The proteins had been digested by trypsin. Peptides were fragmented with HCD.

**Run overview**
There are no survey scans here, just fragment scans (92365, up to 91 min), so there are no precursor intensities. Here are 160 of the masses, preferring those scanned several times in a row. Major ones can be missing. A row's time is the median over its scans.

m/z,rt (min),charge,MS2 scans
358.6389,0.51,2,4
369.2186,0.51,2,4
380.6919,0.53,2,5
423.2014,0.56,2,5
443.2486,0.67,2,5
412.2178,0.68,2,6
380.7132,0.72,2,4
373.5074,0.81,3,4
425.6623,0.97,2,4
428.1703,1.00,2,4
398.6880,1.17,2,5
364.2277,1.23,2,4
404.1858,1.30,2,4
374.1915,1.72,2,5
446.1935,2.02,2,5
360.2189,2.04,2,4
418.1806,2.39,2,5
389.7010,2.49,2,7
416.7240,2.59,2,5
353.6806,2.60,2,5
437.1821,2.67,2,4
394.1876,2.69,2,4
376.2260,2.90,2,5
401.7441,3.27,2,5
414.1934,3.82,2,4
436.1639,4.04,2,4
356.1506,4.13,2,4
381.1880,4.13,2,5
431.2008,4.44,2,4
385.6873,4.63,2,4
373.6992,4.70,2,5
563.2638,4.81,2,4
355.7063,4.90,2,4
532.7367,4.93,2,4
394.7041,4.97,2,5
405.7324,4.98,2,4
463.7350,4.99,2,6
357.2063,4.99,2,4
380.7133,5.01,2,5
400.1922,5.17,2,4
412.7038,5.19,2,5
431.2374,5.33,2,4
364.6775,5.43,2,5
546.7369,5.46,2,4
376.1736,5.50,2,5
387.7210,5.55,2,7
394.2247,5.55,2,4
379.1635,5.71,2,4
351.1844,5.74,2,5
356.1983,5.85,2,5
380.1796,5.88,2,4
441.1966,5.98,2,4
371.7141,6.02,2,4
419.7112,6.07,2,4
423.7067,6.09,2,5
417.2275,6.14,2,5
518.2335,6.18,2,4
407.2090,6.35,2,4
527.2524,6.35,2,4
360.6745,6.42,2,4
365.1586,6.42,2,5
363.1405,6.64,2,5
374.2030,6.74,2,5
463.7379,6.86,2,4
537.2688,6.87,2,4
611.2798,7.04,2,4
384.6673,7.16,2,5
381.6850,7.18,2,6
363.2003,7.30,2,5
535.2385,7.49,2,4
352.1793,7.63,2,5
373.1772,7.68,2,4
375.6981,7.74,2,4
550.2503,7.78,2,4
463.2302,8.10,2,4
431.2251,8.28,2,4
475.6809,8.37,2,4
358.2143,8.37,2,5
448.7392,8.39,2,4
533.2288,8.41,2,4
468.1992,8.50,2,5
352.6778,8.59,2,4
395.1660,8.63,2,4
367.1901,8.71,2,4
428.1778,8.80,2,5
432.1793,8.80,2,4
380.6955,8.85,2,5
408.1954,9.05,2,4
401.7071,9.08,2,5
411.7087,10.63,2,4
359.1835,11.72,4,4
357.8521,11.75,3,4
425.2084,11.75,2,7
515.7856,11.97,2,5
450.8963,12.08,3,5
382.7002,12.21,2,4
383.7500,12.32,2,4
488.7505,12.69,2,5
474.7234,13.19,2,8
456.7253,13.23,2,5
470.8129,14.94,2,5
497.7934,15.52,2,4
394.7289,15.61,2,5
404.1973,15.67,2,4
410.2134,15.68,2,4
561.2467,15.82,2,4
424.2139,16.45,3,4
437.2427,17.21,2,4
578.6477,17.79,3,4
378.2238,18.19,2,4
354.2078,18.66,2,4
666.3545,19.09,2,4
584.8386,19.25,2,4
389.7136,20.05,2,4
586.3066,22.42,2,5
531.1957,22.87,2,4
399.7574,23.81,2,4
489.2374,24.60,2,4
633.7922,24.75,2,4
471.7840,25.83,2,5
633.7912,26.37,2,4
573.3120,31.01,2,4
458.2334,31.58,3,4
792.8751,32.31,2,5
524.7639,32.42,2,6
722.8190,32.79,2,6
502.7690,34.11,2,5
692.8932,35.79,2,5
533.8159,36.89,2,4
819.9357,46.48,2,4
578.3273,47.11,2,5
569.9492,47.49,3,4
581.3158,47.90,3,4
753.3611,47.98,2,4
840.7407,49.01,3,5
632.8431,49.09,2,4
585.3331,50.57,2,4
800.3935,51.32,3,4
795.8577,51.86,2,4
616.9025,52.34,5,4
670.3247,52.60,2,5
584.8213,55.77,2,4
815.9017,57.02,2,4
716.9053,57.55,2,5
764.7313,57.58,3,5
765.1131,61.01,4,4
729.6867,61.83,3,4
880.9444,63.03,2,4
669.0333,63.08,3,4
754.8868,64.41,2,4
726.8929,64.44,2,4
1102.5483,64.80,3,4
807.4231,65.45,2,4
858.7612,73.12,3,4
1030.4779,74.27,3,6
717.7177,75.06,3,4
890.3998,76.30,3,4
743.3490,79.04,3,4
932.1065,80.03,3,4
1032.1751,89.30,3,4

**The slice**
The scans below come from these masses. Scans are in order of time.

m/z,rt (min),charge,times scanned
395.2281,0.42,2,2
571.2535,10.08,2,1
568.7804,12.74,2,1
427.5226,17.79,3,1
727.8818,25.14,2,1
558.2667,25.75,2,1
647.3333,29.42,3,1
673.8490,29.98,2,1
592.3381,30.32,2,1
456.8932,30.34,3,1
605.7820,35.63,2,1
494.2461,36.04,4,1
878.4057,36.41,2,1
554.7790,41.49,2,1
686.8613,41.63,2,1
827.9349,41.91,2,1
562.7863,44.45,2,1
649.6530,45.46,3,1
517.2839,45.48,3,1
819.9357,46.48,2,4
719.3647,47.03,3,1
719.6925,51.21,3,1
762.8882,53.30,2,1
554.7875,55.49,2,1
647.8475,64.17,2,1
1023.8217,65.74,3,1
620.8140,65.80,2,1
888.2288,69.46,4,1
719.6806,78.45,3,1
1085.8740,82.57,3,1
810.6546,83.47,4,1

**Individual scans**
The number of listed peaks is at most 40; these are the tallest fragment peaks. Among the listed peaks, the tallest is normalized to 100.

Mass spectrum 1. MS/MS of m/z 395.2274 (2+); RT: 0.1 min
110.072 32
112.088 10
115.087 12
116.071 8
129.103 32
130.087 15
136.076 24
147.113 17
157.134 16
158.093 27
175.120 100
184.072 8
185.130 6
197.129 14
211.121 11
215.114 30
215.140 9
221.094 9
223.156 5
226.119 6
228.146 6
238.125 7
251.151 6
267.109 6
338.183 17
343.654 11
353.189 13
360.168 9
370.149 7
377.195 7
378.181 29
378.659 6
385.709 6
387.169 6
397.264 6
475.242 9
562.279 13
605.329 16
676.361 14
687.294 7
Ions assigned: 147.113 y1 +K, 605.329 y5, 676.361 y6 +A, 185.130 b2 +LA, 129.103 y1-H2O, 130.087 y1-NH3, 157.134 a2
Likeliest peptide: LATDNKK (55%); other (45%)

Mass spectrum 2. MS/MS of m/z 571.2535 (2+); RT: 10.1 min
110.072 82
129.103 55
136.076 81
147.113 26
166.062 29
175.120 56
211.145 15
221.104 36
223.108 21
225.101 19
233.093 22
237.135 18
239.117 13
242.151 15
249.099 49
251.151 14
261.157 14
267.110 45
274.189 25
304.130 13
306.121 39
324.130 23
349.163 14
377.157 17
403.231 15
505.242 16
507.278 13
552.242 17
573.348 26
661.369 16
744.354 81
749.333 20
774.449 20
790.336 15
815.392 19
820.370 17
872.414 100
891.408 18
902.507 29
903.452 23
Ions assigned: 147.113 y1 +K, 749.333 y7, 820.370 y8 +A, 891.408 y9 +A, 129.103 y1-H2O, 233.093 b2-H2O, 304.130 b3-H2O, 223.108 a2, 136.076 immonium Y
Likeliest peptide: YSAAGESEEAK (90%)
Likely also present: EHGAPEDEVR, charge 2, m/z 569.76; its peaks: 175.120 y1, 267.110 b2, 274.189 y2, 324.130 b3, 403.231 y3, 744.354 y6, 815.392 y7, 872.414 y8

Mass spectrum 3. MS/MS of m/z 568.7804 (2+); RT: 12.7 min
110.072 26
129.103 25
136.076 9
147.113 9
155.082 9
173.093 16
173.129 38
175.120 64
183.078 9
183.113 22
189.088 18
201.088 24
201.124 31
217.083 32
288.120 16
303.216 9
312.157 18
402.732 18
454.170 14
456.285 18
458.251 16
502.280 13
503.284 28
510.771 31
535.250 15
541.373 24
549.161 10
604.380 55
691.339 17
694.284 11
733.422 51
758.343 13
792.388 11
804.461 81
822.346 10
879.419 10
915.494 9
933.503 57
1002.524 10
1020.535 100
Ions assigned: 175.120 y1 +R, 535.250 y5, 691.339 y7 +GV, 792.388 y8 +T, 879.419 y9 +S, 129.103 a2
Likeliest peptide: VGTSTGVSASDR (85%); other (15%)

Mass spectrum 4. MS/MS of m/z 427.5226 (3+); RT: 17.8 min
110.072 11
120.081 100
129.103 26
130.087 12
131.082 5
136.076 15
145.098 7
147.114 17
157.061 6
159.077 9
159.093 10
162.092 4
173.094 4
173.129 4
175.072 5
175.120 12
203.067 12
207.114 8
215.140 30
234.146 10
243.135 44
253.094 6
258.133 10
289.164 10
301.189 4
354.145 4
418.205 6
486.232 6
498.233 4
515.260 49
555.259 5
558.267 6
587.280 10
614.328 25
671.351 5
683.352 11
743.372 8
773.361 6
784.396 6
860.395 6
Ions assigned: 147.114 y1 +K, 234.146 y2 +S, 486.232 y4 +HD, 587.280 y5 +T, 773.361 y6 +W, 860.395 y7 +S, 129.103 y1-H2O, 130.087 y1-NH3, 207.114 a2, 354.145 internal THD, 110.072 immonium H, 120.081 immonium F, 159.093 immonium W
Likeliest peptide: FSDASWTHDSK (99%)

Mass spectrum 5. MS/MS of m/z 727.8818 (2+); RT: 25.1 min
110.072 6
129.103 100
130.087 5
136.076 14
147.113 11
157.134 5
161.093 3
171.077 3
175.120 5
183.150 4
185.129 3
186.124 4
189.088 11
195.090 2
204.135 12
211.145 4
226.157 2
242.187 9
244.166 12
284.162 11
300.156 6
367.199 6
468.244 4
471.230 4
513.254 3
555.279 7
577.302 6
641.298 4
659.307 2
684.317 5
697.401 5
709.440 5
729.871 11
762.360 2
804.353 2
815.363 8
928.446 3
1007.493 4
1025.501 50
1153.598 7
Ions assigned: 147.113 y1 +K, 204.135 y2 +G, 367.199 y3 +Y, 468.244 y4 +T, 555.279 y5 +S, 684.317 y6 +E, 815.363 y7 +M, 928.446 y8 +I, 1025.501 y9 +P, 513.254 y9^2+, 1153.598 y10 +K, 577.302 y10^2+, 189.088 b2 +TS, 129.103 y1-H2O, 130.087 y1-NH3, 186.124 y2-H2O, 1007.493 y9-H2O, 171.077 b2-H2O, 284.162 b3-H2O, 161.093 a2, 183.150 internal PI-CO, 211.145 internal PI, 226.157 internal KP, 242.187 internal IK, 471.230 internal PIME, 659.307 internal PIMEST, 136.076 immonium Y
Likeliest peptide: TSIKPIMESTYGK (99%)

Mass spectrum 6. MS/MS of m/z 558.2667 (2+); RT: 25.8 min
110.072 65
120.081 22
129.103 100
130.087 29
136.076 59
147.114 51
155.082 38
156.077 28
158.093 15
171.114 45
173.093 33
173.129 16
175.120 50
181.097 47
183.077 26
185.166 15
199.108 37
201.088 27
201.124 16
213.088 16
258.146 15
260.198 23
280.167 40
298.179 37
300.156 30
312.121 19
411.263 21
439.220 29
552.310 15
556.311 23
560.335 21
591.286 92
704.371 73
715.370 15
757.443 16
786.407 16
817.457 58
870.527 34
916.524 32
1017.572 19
Ions assigned: 147.114 y1 +K, 439.220 y3 +YE, 552.310 y4 +L, 715.370 y5 +Y, 786.407 y6 +A, 201.088 b2 +EA, 129.103 y1-H2O, 130.087 y1-NH3, 258.146 y2-H2O, 183.077 b2-H2O, 312.121 b3-H2O, 173.093 a2, 136.076 immonium Y
Likeliest peptide: EAEAYLYEK (99%)

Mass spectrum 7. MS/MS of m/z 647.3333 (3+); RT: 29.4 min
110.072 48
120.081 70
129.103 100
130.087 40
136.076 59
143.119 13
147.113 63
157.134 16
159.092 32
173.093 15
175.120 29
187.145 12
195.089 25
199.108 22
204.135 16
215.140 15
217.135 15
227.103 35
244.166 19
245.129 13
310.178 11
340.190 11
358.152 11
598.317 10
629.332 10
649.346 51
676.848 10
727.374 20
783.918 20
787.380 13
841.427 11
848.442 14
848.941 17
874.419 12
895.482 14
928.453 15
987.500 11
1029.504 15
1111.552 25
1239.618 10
Ions assigned: 147.113 y1 +K, 895.482 y7, 1111.552 y9 +SE, 1239.618 y10 +Q, 676.848 y11^2+ +L, 727.374 y12^2+ +T, 783.918 y13^2+ +L, 848.442 y14^2+ +E, 598.317 y15^3+ +P, 245.129 b2 +FP, 129.103 y1-H2O, 130.087 y1-NH3, 217.135 a2, 340.190 internal PEL, 110.072 immonium H, 120.081 immonium F, 848.941 y14^2+ iso1
Likeliest peptide: FPELTLQSETEQRPHK (99%)

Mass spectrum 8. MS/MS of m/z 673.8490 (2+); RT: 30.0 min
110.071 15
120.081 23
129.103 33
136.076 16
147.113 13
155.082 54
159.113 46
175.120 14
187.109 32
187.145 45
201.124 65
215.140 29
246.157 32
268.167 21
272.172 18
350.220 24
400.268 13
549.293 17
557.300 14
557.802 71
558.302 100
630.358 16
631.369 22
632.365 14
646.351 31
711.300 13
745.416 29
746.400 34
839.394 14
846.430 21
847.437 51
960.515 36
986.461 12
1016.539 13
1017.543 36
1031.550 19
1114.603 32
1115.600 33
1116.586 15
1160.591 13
Ions assigned: 175.120 y1 +R, 246.157 y2 +A, 646.351 y6, 745.416 y7 +V, 960.515 y9 +SQ, 1031.550 y10 +A, 1160.591 y11 +E, 187.109 b2 +SV, 159.113 a2
Likeliest peptide: SVEASQVTALDAR (99%)

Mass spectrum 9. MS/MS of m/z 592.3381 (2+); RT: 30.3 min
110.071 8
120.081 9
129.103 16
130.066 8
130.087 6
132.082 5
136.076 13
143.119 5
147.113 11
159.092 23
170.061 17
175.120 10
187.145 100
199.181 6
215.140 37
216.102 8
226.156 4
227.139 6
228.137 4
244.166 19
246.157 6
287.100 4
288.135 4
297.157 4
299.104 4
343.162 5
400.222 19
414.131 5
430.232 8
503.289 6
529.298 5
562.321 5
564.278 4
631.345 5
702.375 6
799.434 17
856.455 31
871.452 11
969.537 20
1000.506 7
Ions assigned: 147.113 y1 +K, 503.289 y4 +NIE, 631.345 y5 +Q, 702.375 y6 +A, 799.434 y7 +P, 400.222 y7^2+, 856.455 y8 +G, 969.537 y9 +L, 215.140 b2 +TI, 129.103 y1-H2O, 130.087 y1-NH3, 187.145 a2, 228.137 internal NI, 297.157 internal PAQ
Likeliest peptide: TILGPAQNIEK (99%)

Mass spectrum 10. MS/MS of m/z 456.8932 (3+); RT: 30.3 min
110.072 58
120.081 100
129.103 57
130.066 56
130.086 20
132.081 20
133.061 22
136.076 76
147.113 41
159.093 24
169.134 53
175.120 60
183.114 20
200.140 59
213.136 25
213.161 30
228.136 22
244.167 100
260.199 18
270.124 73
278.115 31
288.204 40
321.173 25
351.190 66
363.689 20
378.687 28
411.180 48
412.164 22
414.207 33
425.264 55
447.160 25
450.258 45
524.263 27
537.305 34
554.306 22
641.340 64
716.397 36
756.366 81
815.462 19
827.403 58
Ions assigned: 175.120 y1 +R, 288.204 y2 +L, 425.264 y3 +H, 213.136 y3^2+, 554.306 y4 +E, 641.340 y5 +S, 321.173 y5^2+, 756.366 y6 +D, 378.687 y6^2+, 827.403 y7 +A, 414.207 y7^2+, 411.180 b3-H2O, 412.164 b3-NH3, 524.263 b4-H2O, 110.072 immonium H, 159.093 immonium W
Likeliest peptide: QWNLADSEHLR (99%)

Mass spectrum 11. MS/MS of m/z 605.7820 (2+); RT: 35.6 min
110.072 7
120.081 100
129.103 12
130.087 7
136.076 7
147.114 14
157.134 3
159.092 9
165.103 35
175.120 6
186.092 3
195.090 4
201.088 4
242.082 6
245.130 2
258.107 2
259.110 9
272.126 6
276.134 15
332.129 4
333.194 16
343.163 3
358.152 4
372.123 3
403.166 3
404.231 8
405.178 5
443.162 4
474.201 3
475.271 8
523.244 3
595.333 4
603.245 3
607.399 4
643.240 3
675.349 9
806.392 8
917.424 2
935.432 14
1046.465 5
Ions assigned: 147.114 y1 +K, 333.194 y2 +W, 404.231 y3 +A, 475.271 y4 +A, 675.349 y6 +AE, 806.392 y7 +M, 935.432 y8 +E, 276.134 b2 +FQ, 405.178 b3 +E, 129.103 y1-H2O, 130.087 y1-NH3, 917.424 y8-H2O, 1046.465 y9-NH3, 523.244 y9-H2O^2+, 259.110 b2-NH3, 201.088 internal AE, 258.107 internal QE, 272.126 internal AEA, 332.129 internal EMA, 343.163 internal AEAA, 403.166 internal MAEA, 120.081 immonium F, 159.092 immonium W
Likeliest peptide: FQEMAEAAWK (99%)

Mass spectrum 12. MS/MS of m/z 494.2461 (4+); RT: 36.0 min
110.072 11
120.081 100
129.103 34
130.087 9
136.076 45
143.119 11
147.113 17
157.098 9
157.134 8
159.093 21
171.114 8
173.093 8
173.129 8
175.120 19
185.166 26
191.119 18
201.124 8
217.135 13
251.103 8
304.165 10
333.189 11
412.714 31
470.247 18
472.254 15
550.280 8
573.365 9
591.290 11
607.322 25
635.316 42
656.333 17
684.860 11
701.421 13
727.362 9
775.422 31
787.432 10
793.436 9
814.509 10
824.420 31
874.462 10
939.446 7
Ions assigned: 175.120 y1 +R, 333.189 y3 +GT, 470.247 y4 +H, 656.333 y5 +W, 727.362 y6 +A, 824.420 y7 +P, 412.714 y7^2+, 939.446 y8 +D, 472.254 b4, 635.316 b5 +Y, 607.322 a5, 129.103 internal GV-CO, 157.098 internal GV, 304.165 internal FGV, 110.072 immonium H, 120.081 immonium F, 136.076 immonium Y, 159.093 immonium W
Likeliest peptide: VRDTYPFGVDPAWHGTR (99%)

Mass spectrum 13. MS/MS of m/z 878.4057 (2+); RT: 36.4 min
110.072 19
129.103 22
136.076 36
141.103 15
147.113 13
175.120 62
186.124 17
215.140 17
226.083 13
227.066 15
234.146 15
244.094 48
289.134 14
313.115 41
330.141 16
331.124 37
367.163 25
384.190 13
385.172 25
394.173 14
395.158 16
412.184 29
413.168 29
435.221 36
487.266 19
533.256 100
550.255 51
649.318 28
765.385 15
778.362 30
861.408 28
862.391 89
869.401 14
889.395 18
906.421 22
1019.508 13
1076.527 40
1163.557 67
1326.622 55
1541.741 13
Ions assigned: 147.113 y1 +K, 234.146 y2 +S, 435.221 y4 +SN, 550.255 y5 +D, 649.318 y6 +V, 778.362 y7 +E, 906.421 y8 +Q, 1019.508 y9 +L, 1076.527 y10 +G, 1163.557 y11 +S, 1326.622 y12 +Y, 244.094 b2 +QD, 331.124 b3 +S, 129.103 y1-H2O, 889.395 y8-NH3, 226.083 b2-H2O, 227.066 b2-NH3, 313.115 b3-H2O, 412.184 b4-H2O, 413.168 b4-NH3, 869.401 p-H2O^2+, 136.076 immonium Y
Likeliest peptide: QDSVYSGLQEVDSNSK (99%)

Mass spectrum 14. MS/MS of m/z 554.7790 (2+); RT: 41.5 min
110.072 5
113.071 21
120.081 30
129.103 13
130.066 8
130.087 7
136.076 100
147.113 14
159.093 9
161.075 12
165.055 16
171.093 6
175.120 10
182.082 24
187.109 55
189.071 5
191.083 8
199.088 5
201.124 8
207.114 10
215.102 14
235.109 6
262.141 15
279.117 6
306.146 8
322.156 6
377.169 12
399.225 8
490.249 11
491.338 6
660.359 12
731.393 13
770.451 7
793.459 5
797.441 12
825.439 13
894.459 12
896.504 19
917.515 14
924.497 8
Ions assigned: 147.113 y1 +K, 262.141 y2 +D, 377.169 y3 +D, 490.249 y4 +I, 660.359 y6 +AV, 731.393 y7 +A, 894.459 y8 +Y, 215.102 b2 +DV, 129.103 y1-H2O, 130.087 y1-NH3, 187.109 a2, 207.114 internal YA-CO, 235.109 internal YA, 306.146 internal YAA, 399.225 internal AVID, 136.076 immonium Y
Likeliest peptide: DVYAAVIDDK (99%)

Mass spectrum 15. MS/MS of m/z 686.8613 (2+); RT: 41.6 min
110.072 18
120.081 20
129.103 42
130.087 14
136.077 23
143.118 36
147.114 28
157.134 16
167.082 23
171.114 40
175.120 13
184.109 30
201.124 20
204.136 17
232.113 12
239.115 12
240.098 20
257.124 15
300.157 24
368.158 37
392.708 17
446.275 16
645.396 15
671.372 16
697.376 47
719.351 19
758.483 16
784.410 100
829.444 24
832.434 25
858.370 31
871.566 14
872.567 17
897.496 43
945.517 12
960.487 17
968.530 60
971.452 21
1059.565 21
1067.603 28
Ions assigned: 147.114 y1 +K, 671.372 y6, 829.444 y8 +GT, 960.487 y9 +M, 171.114 b2 +AV, 300.157 b3 +E, 129.103 y1-H2O, 130.087 y1-NH3, 201.124 y2-NH3, 143.118 a2
Likeliest peptide: AVELMGTPDQIAK (99%)
Likely also present: QMGLSDKDIVALSGGHTLGR, charge 3, m/z 685.69; its peaks: 175.120 y1, 446.275 y4, 697.376 y7, 784.410 y8, 897.496 y9, 968.530 y10, 1067.603 y11

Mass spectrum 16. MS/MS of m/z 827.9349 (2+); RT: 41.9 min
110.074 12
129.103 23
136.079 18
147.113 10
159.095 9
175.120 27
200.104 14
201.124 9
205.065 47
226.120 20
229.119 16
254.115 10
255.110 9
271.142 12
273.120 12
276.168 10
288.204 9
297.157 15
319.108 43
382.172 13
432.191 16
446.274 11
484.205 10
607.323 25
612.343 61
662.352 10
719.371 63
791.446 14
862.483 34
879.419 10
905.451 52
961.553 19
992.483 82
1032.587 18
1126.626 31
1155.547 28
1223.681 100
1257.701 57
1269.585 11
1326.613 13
Ions assigned: 175.120 y1 +R, 288.204 y2 +I, 1126.626 y10, 1223.681 y11 +P, 612.343 y11^2+, 205.065 b2 +M[Oxidation]G, 319.108 b3 +N, 432.191 b4 +L, 255.110 b3-CH4SO, 273.120 internal SQG
Likeliest peptide: M[Oxidation]GNLPPSQGVQLEIR (90%)

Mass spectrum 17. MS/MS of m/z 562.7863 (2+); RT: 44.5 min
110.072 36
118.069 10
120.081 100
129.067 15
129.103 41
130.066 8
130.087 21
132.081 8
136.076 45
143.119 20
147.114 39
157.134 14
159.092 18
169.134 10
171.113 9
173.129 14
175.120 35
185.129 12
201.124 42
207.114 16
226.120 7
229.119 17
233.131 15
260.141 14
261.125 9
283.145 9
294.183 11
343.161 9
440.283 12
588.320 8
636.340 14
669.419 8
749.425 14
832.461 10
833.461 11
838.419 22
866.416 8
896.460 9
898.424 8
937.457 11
Ions assigned: 147.114 y1 +K, 294.183 y2 +F, 636.340 y5 +DNL, 749.425 y6 +I, 896.460 y7 +M[Oxidation], 229.119 b2 +VE, 129.103 y1-H2O, 130.087 y1-NH3, 832.461 y7-CH4SO, 201.124 a2, 343.161 internal IDN, 120.081 immonium F
Likeliest peptide: VEM[Oxidation]IDNLFK (50%); VEM[Oxidation]IDNIFK (50%)
These differ only by I and L, which have the same mass.

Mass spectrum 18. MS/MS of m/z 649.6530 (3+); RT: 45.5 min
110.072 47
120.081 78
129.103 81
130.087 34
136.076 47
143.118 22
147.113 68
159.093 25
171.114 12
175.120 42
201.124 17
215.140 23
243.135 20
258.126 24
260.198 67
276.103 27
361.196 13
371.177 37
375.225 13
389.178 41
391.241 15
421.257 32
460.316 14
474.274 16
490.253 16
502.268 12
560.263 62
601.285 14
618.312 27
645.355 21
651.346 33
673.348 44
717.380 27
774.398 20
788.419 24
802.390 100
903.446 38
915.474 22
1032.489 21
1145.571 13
Ions assigned: 147.113 y1 +K, 260.198 y2 +L, 375.225 y3 +D, 490.253 y4 +D, 618.312 y5 +Q, 717.380 y6 +V, 788.419 y7 +A, 903.446 y8 +D, 1032.489 y9 +E, 1145.571 y10 +L, 560.263 b5, 673.348 b6 +L, 802.390 b7 +E, 915.474 b8 +L, 129.103 y1-H2O, 130.087 y1-NH3, 601.285 y5-NH3, 645.355 a6, 774.398 a7, 143.118 internal AV-CO, 171.114 internal AV, 215.140 internal LE-CO, 243.135 internal LE, 276.103 internal GMS
Likeliest peptide: RGMSQLELEDAVQDDLK (99%)

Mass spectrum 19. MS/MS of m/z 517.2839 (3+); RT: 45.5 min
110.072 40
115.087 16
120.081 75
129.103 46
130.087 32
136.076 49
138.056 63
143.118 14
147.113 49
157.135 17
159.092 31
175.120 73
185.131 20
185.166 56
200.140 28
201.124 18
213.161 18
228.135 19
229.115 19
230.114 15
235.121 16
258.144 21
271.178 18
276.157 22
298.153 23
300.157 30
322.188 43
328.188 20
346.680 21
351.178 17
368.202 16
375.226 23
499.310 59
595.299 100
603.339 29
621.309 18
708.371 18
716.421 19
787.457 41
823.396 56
Ions assigned: 147.113 y1 +K, 276.157 y2 +E, 375.226 y3 +V, 603.339 y5 +DL, 716.421 y6 +I, 787.457 y7 +A, 595.299 b5, 298.153 b5^2+, 346.680 b6^2+ +P, 129.103 y1-H2O, 130.087 y1-NH3, 258.144 y2-H2O, 300.157 internal AID, 328.188 internal DLV, 351.178 internal HVN, 110.072 immonium H, 120.081 immonium F
Likeliest peptide: FPHVNPAAIDLVEK (99%)

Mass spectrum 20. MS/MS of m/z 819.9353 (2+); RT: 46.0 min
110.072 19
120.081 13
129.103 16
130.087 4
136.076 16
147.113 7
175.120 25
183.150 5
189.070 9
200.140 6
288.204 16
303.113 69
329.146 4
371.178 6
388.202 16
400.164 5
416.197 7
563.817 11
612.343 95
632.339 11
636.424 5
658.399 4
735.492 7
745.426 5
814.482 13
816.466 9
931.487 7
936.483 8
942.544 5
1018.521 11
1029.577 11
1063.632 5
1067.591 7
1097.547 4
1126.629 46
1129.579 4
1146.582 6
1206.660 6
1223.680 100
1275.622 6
Against scan 16, this peptide measures about 16.00 Da lighter. Shared peaks include scan 16's y1, y2, y10, y11 and y11^2+. Shifted by that mass: that scan's b2 to 189.070, b3 to 303.113, b4 to 416.197.
Ions assigned: 175.120 y1 +R, 288.204 y2 +I, 814.482 y7, 942.544 y8 +Q, 1029.577 y9 +S, 1126.629 y10 +P, 563.817 y10^2+, 1223.680 y11 +P, 612.343 y11^2+, 189.070 b2 +MG, 303.113 b3 +N, 416.197 b4 +L, 1206.660 y11-NH3, 388.202 a4
Likeliest peptide: MGNLPPSQGVQLEIR (99%)
Likely also present: IGRPVLVGTTSVEQSDALSEQLR, charge 3, m/z 819.11; its peaks: 632.339 y5, 636.424 b6, 735.492 b7, 745.426 y6, 816.466 y7, 931.487 y8, 1018.521 y9, 1146.582 y10, 1275.622 y11

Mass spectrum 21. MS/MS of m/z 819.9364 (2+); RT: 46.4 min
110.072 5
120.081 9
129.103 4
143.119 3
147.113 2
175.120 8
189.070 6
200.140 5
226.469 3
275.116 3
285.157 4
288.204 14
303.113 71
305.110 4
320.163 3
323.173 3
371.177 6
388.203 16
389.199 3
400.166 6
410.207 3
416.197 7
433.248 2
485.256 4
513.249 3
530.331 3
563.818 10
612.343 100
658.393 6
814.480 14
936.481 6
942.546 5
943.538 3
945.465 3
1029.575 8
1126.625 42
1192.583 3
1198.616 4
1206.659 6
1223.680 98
The same precursor as scan 20 and at about the same time. The peaks in common include that scan's y2, y7, y8, y9, y10, y10^2+, y11 and y11^2+.
Ions assigned: 175.120 y1 +R, 288.204 y2 +I, 530.331 y4 +LE, 658.393 y5 +Q, 814.480 y7 +GV, 942.546 y8 +Q, 1029.575 y9 +S, 1126.625 y10 +P, 563.818 y10^2+, 1223.680 y11 +P, 612.343 y11^2+, 189.070 b2 +MG, 303.113 b3 +N, 416.197 b4 +L, 513.249 b5 +P, 1206.659 y11-NH3, 275.116 a3, 388.203 a4, 485.256 a5, 285.157 internal GNL, 410.207 internal PPSQ
Likeliest peptide: MGNLPPSQGVQLEIR (99%)

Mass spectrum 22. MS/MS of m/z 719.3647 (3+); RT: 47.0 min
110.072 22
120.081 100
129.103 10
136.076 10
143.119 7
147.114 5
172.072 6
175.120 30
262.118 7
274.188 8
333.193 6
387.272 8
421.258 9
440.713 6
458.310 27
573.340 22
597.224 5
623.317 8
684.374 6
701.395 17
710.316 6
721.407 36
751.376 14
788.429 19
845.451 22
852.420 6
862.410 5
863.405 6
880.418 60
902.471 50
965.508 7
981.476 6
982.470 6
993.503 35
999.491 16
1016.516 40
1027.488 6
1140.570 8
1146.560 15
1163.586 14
Ions assigned: 175.120 y1 +R, 274.188 y2 +V, 387.272 y3 +L, 458.310 y4 +A, 573.340 y5 +D, 701.395 y6 +Q, 788.429 y7 +S, 845.451 y8 +G, 902.471 y9 +G, 1016.516 y10 +N, 1163.586 y11 +F, 421.258 b4, 623.317 b6 +SD, 751.376 b7 +Q, 880.418 b8 +E, 440.713 b8^2+, 993.503 b9 +L, 1140.570 b10 +F, 684.374 y6-NH3, 999.491 y10-NH3, 1146.560 y11-NH3, 862.410 b8-H2O, 143.119 a2, 852.420 a8, 965.508 a9, 172.072 internal NG, 262.118 internal FN, 110.072 immonium H, 120.081 immonium F
Likeliest peptide: GLLHSDQELFNGGSQDALVR (99%)

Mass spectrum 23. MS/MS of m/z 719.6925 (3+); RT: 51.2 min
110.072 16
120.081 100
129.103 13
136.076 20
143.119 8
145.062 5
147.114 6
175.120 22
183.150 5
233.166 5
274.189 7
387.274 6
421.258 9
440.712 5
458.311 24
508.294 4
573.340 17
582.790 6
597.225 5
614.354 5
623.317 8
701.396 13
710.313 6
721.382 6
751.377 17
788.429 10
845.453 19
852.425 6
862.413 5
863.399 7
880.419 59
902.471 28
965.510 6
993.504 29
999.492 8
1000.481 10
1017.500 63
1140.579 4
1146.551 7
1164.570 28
Compared with scan 22, the neutral mass is about 0.98 Da heavier. The peaks in common include scan 22's y2, y3, y4, y5, y6, y7, y8 and y9. Shifted by that mass: that scan's y10 to 1017.500, y11 to 1164.570.
Ions assigned: 175.120 y1 +R, 274.189 y2 +V, 387.274 y3 +L, 458.311 y4 +A, 573.340 y5 +D, 701.396 y6 +Q, 788.429 y7 +S, 845.453 y8 +G, 902.471 y9 +G, 1017.500 y10 +N[Deamidated], 1164.570 y11 +F, 582.790 y11^2+, 421.258 b4, 508.294 b5 +S, 623.317 b6 +D, 751.377 b7 +Q, 880.419 b8 +E, 440.712 b8^2+, 993.504 b9 +L, 1140.579 b10 +F, 999.492 y10-H2O, 1000.481 y10-NH3, 1146.551 y11-H2O, 862.413 b8-H2O, 863.399 b8-NH3, 143.119 a2, 852.425 a8, 965.510 a9, 145.062 internal GS, 110.072 immonium H, 120.081 immonium F
Likeliest peptide: GLLHSDQELFN[Deamidated]GGSQDALVR (99%)

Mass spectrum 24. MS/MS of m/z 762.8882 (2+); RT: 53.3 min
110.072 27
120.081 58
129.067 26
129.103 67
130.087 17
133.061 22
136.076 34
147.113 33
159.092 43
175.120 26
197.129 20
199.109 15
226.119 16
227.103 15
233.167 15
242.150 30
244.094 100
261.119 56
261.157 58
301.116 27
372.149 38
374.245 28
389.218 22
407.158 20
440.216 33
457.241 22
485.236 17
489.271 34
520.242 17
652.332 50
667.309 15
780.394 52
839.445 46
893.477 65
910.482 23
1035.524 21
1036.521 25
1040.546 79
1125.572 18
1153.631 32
Ions assigned: 147.113 y1 +K, 261.157 y2 +N, 374.245 y3 +L, 489.271 y4 +D, 652.332 y5 +Y, 780.394 y6 +Q, 893.477 y7 +I, 1040.546 y8 +F, 1153.631 y9 +L, 129.067 b2 +AG, 244.094 b3 +D, 372.149 b4 +Q, 485.236 b5 +L, 1036.521 b9, 129.103 y1-H2O, 130.087 y1-NH3, 457.241 a5, 242.150 internal QL, 301.116 internal GDQ, 389.218 internal QLF, 407.158 internal QYD, 520.242 internal IQYD, 120.081 immonium F, 136.076 immonium Y
Likeliest peptide: AGDQLFIQYDLNK (99%)

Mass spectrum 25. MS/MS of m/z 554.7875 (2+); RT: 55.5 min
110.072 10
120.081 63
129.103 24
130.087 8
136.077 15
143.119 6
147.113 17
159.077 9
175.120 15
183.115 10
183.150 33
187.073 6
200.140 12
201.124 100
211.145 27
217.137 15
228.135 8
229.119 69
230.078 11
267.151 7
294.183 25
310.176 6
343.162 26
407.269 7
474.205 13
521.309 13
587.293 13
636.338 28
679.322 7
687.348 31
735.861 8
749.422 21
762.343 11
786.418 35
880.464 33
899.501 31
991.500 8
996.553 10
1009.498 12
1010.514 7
Ions assigned: 147.113 y1 +K, 294.183 y2 +F, 407.269 y3 +L, 521.309 y4 +N, 636.338 y5 +D, 749.422 y6 +I, 880.464 y7 +M, 1009.498 y8 +E, 229.119 b2 +VE, 129.103 y1-H2O, 130.087 y1-NH3, 991.500 y8-H2O, 201.124 a2, 200.140 internal NL-CO, 228.135 internal NL, 230.078 internal DN, 343.162 internal IDN, 474.205 internal MIDN, 120.081 immonium F
Likeliest peptide: VEMIDNLFK (50%); VEMIDNIFK (50%)
These differ only by I and L, which have the same mass.
Likely also present: LPLVTYFTR, charge 2, m/z 555.32; its peaks: 175.120 y1, 211.145 b2, 687.348 y5, 786.418 y6, 899.501 y7, 996.553 y8

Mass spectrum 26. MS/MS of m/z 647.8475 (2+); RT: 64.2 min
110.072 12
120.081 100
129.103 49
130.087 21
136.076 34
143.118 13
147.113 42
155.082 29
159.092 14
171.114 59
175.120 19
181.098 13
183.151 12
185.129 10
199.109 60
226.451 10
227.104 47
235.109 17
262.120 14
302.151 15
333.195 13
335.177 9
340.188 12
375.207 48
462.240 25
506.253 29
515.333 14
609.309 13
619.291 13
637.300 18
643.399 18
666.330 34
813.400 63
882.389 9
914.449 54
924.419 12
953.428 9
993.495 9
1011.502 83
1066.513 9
Ions assigned: 147.113 y1 +K, 375.207 y3 +PM, 462.240 y4 +S, 609.309 y5 +F, 666.330 y6 +G, 813.400 y7 +F, 914.449 y8 +T, 1011.502 y9 +P, 506.253 y9^2+, 171.114 b2 +LG, 129.103 y1-H2O, 130.087 y1-NH3, 993.495 y9-H2O, 143.118 a2, 181.098 internal PT-H2O, 199.109 internal PT, 235.109 internal FS, 637.300 internal PTFGFS, 120.081 immonium F
Likeliest peptide: LGIPTFGFSPMK (99%)

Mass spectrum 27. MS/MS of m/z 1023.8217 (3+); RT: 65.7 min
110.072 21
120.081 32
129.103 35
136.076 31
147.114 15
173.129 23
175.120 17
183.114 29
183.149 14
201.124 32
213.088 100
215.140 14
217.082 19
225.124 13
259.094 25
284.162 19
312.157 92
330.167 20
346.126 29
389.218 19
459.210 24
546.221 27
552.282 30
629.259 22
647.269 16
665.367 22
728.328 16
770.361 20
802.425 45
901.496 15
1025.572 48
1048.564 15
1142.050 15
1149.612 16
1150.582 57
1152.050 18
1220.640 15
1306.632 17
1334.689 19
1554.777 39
Ions assigned: 147.114 y1 +K, 389.218 y4 +NAG, 552.282 y5 +Y, 665.367 y6 +L, 802.425 y7 +H, 901.496 y8 +V, 1048.564 y9 +F, 1149.612 y10 +T, 1220.640 y11 +A, 1334.689 y12 +N, 1554.777 y14 +GY, 201.124 b2 +LS, 330.167 b3 +E, 459.210 b4 +E, 770.361 b7 +PDV, 129.103 y1-H2O, 1142.050 y21-NH3^2+, 183.114 b2-H2O, 312.157 b3-H2O, 173.129 a2, 213.088 internal PD, 217.082 internal SE, 259.094 internal EE, 346.126 internal SEE, 546.221 internal PDFGE, 647.269 internal PDFGET, 110.072 immonium H, 120.081 immonium F, 136.076 immonium Y
Likeliest peptide: LSEEPDVPDFGETVGYNATFVHLYNAGK (99%)

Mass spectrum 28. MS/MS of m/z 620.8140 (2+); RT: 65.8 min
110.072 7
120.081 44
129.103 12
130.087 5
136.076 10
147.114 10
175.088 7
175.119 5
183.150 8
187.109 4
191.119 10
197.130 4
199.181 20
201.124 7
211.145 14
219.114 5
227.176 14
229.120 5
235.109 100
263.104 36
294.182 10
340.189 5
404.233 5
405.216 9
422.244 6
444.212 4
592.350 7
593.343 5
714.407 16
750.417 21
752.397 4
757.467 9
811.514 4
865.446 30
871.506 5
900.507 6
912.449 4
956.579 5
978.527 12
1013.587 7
Ions assigned: 147.114 y1 +K, 294.182 y2 +F, 422.244 y3 +Q, 592.350 y5 +GL, 750.417 y7 +GT, 865.446 y8 +D, 978.527 y9 +L, 263.104 b2 +DF, 129.103 y1-H2O, 130.087 y1-NH3, 404.233 y3-H2O, 405.216 y3-NH3, 235.109 a2, 201.124 internal LD-CO, 229.120 internal LD, 120.081 immonium F
Likeliest peptide: DFLDGTGLQFK (99%)

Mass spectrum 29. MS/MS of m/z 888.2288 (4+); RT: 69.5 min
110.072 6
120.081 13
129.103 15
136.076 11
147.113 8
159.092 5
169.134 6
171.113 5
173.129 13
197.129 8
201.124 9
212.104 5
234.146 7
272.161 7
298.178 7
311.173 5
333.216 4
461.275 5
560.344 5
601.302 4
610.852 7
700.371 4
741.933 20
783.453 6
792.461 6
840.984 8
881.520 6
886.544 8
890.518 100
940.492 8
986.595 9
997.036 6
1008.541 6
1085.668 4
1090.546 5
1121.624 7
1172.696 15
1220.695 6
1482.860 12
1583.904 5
Ions assigned: 147.113 y1 +K, 601.302 y5, 700.371 y6 +V, 940.492 y17^2+, 997.036 y18^2+ +L, 129.103 y1-H2O, 201.124 y2-NH3, 120.081 immonium F, 136.076 immonium Y, 159.092 immonium W
Likeliest peptide: KVISNIFNNEGLEVLGWRPVPVDSSVVGYYAK (60%); other (40%)

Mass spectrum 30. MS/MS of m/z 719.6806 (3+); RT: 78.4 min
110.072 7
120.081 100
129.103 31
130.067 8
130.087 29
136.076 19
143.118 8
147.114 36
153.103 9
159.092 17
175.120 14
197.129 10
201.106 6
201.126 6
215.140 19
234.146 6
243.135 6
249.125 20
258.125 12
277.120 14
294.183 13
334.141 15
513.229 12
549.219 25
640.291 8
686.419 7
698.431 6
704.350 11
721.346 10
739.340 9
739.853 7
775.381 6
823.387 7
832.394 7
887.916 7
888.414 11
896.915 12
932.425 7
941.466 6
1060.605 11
Ions assigned: 147.114 y1 +K, 294.183 y2 +F, 1060.605 y10, 704.350 y13^2+ +PPD[Cation:Ca], 277.120 b2 +FE, 334.141 b3 +G, 129.103 y1-H2O, 130.087 y1-NH3, 249.125 a2, 197.129 internal IT-H2O, 215.140 internal IT, 120.081 immonium F
Likeliest peptide: FEGITMAPPDPILGVSEAFK with a calcium ion in place of two protons (+37.947 Da) (unlocalised) (40%); other (60%)

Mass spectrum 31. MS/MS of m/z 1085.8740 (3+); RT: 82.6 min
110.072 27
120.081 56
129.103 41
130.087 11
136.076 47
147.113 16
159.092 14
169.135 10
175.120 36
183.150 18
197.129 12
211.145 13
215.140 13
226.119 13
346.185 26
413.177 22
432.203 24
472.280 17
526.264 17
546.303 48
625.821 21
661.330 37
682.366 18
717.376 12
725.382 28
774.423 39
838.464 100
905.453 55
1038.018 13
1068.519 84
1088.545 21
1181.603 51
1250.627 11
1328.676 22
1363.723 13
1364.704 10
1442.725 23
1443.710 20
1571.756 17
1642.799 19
Ions assigned: 175.120 y1 +R, 346.185 y3 +GN, 546.303 y5 +SL, 661.330 y6 +D, 774.423 y7 +L, 905.453 y8 +M, 1068.519 y9 +Y, 1181.603 y10 +L, 1328.676 y11 +F, 1442.725 y12 +N, 1571.756 y13 +E, 1642.799 y14 +A, 432.203 b4, 725.382 b7 +PPV, 838.464 b8 +L, 1250.627 b12, 625.821 b12^2+, 1363.723 b13 +L, 682.366 b13^2+, 1038.018 b19^2+, 717.376 b14-NH3^2+, 169.135 internal PV-CO, 183.150 internal LP-CO, 197.129 internal PV, 211.145 internal LP, 413.177 internal PSNN, 526.264 internal PSNNL, 120.081 immonium F, 136.076 immonium Y
Likeliest peptide: M[Oxidation]AGRPPVLPSNNLSYAENFLYMLDSLGNR (99%)

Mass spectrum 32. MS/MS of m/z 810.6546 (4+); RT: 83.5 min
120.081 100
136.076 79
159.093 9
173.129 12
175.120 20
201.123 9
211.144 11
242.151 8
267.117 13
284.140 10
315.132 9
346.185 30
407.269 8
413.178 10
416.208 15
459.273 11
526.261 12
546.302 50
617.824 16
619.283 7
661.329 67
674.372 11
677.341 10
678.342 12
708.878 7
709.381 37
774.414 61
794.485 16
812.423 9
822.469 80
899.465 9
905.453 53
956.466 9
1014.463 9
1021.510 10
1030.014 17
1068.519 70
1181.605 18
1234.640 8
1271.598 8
Against scan 31, this peptide measures about 16.01 Da lighter. Shared peaks include that scan's y1, y3, y5, y6, y7, y8, y9 and y10. Shifted by that mass, divided by the ion's charge: scan 31's b7 to 709.381, b8 to 822.469, b12 to 1234.640, b12^2+ to 617.824, b13^2+ to 674.372.
Ions assigned: 175.120 y1 +R, 346.185 y3 +GN, 459.273 y4 +L, 546.302 y5 +S, 661.329 y6 +D, 774.414 y7 +L, 905.453 y8 +M, 1068.519 y9 +Y, 1181.605 y10 +L, 416.208 b4, 709.381 b7 +PPV, 822.469 b8 +L, 1234.640 b12, 617.824 b12^2+, 674.372 b13^2+ +L, 899.465 b17^2+, 956.466 b18^2+ +N, 1030.014 b19^2+ +F, 708.878 b14-H2O^2+, 173.129 internal LS-CO, 201.123 internal LS, 211.144 internal LP, 315.132 internal AEN, 407.269 internal PPVL, 413.178 internal PSNN, 526.261 internal PSNNL, 120.081 immonium F, 136.076 immonium Y
Likeliest peptide: MAGRPPVLPSNNLSYAENFLYMLDSLGNR (99%)

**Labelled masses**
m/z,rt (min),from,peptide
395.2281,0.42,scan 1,LATDNKK (uncertain)
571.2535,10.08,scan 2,YSAAGESEEAK
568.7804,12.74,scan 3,VGTSTGVSASDR
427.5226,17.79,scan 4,FSDASWTHDSK
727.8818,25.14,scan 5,TSIKPIMESTYGK
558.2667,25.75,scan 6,EAEAYLYEK
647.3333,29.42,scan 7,FPELTLQSETEQRPHK
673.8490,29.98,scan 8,SVEASQVTALDAR
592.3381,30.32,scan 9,TILGPAQNIEK
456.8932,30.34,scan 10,QWNLADSEHLR
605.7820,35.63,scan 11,FQEMAEAAWK
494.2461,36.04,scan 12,VRDTYPFGVDPAWHGTR
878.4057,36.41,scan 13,QDSVYSGLQEVDSNSK
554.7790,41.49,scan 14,DVYAAVIDDK
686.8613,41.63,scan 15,AVELMGTPDQIAK
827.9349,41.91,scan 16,M[Oxidation]GNLPPSQGVQLEIR
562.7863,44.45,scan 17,VEM[Oxidation]IDNLFK (I or L uncertain)
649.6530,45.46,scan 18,RGMSQLELEDAVQDDLK
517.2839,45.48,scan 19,FPHVNPAAIDLVEK
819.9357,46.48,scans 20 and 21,MGNLPPSQGVQLEIR
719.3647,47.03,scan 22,GLLHSDQELFNGGSQDALVR
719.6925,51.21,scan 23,GLLHSDQELFN[Deamidated]GGSQDALVR
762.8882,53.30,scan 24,AGDQLFIQYDLNK
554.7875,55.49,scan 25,VEMIDNLFK (I or L uncertain)
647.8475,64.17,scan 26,LGIPTFGFSPMK
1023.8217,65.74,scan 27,LSEEPDVPDFGETVGYNATFVHLYNAGK
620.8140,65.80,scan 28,DFLDGTGLQFK
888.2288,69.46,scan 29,KVISNIFNNEGLEVLGWRPVPVDSSVVGYYAK (uncertain)
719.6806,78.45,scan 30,FEGITMAPPDPILGVSEAFK with a calcium ion in place of two protons (+37.947 Da) (unlocalised) (only a guess)
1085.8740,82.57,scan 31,M[Oxidation]AGRPPVLPSNNLSYAENFLYMLDSLGNR
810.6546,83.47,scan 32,MAGRPPVLPSNNLSYAENFLYMLDSLGNR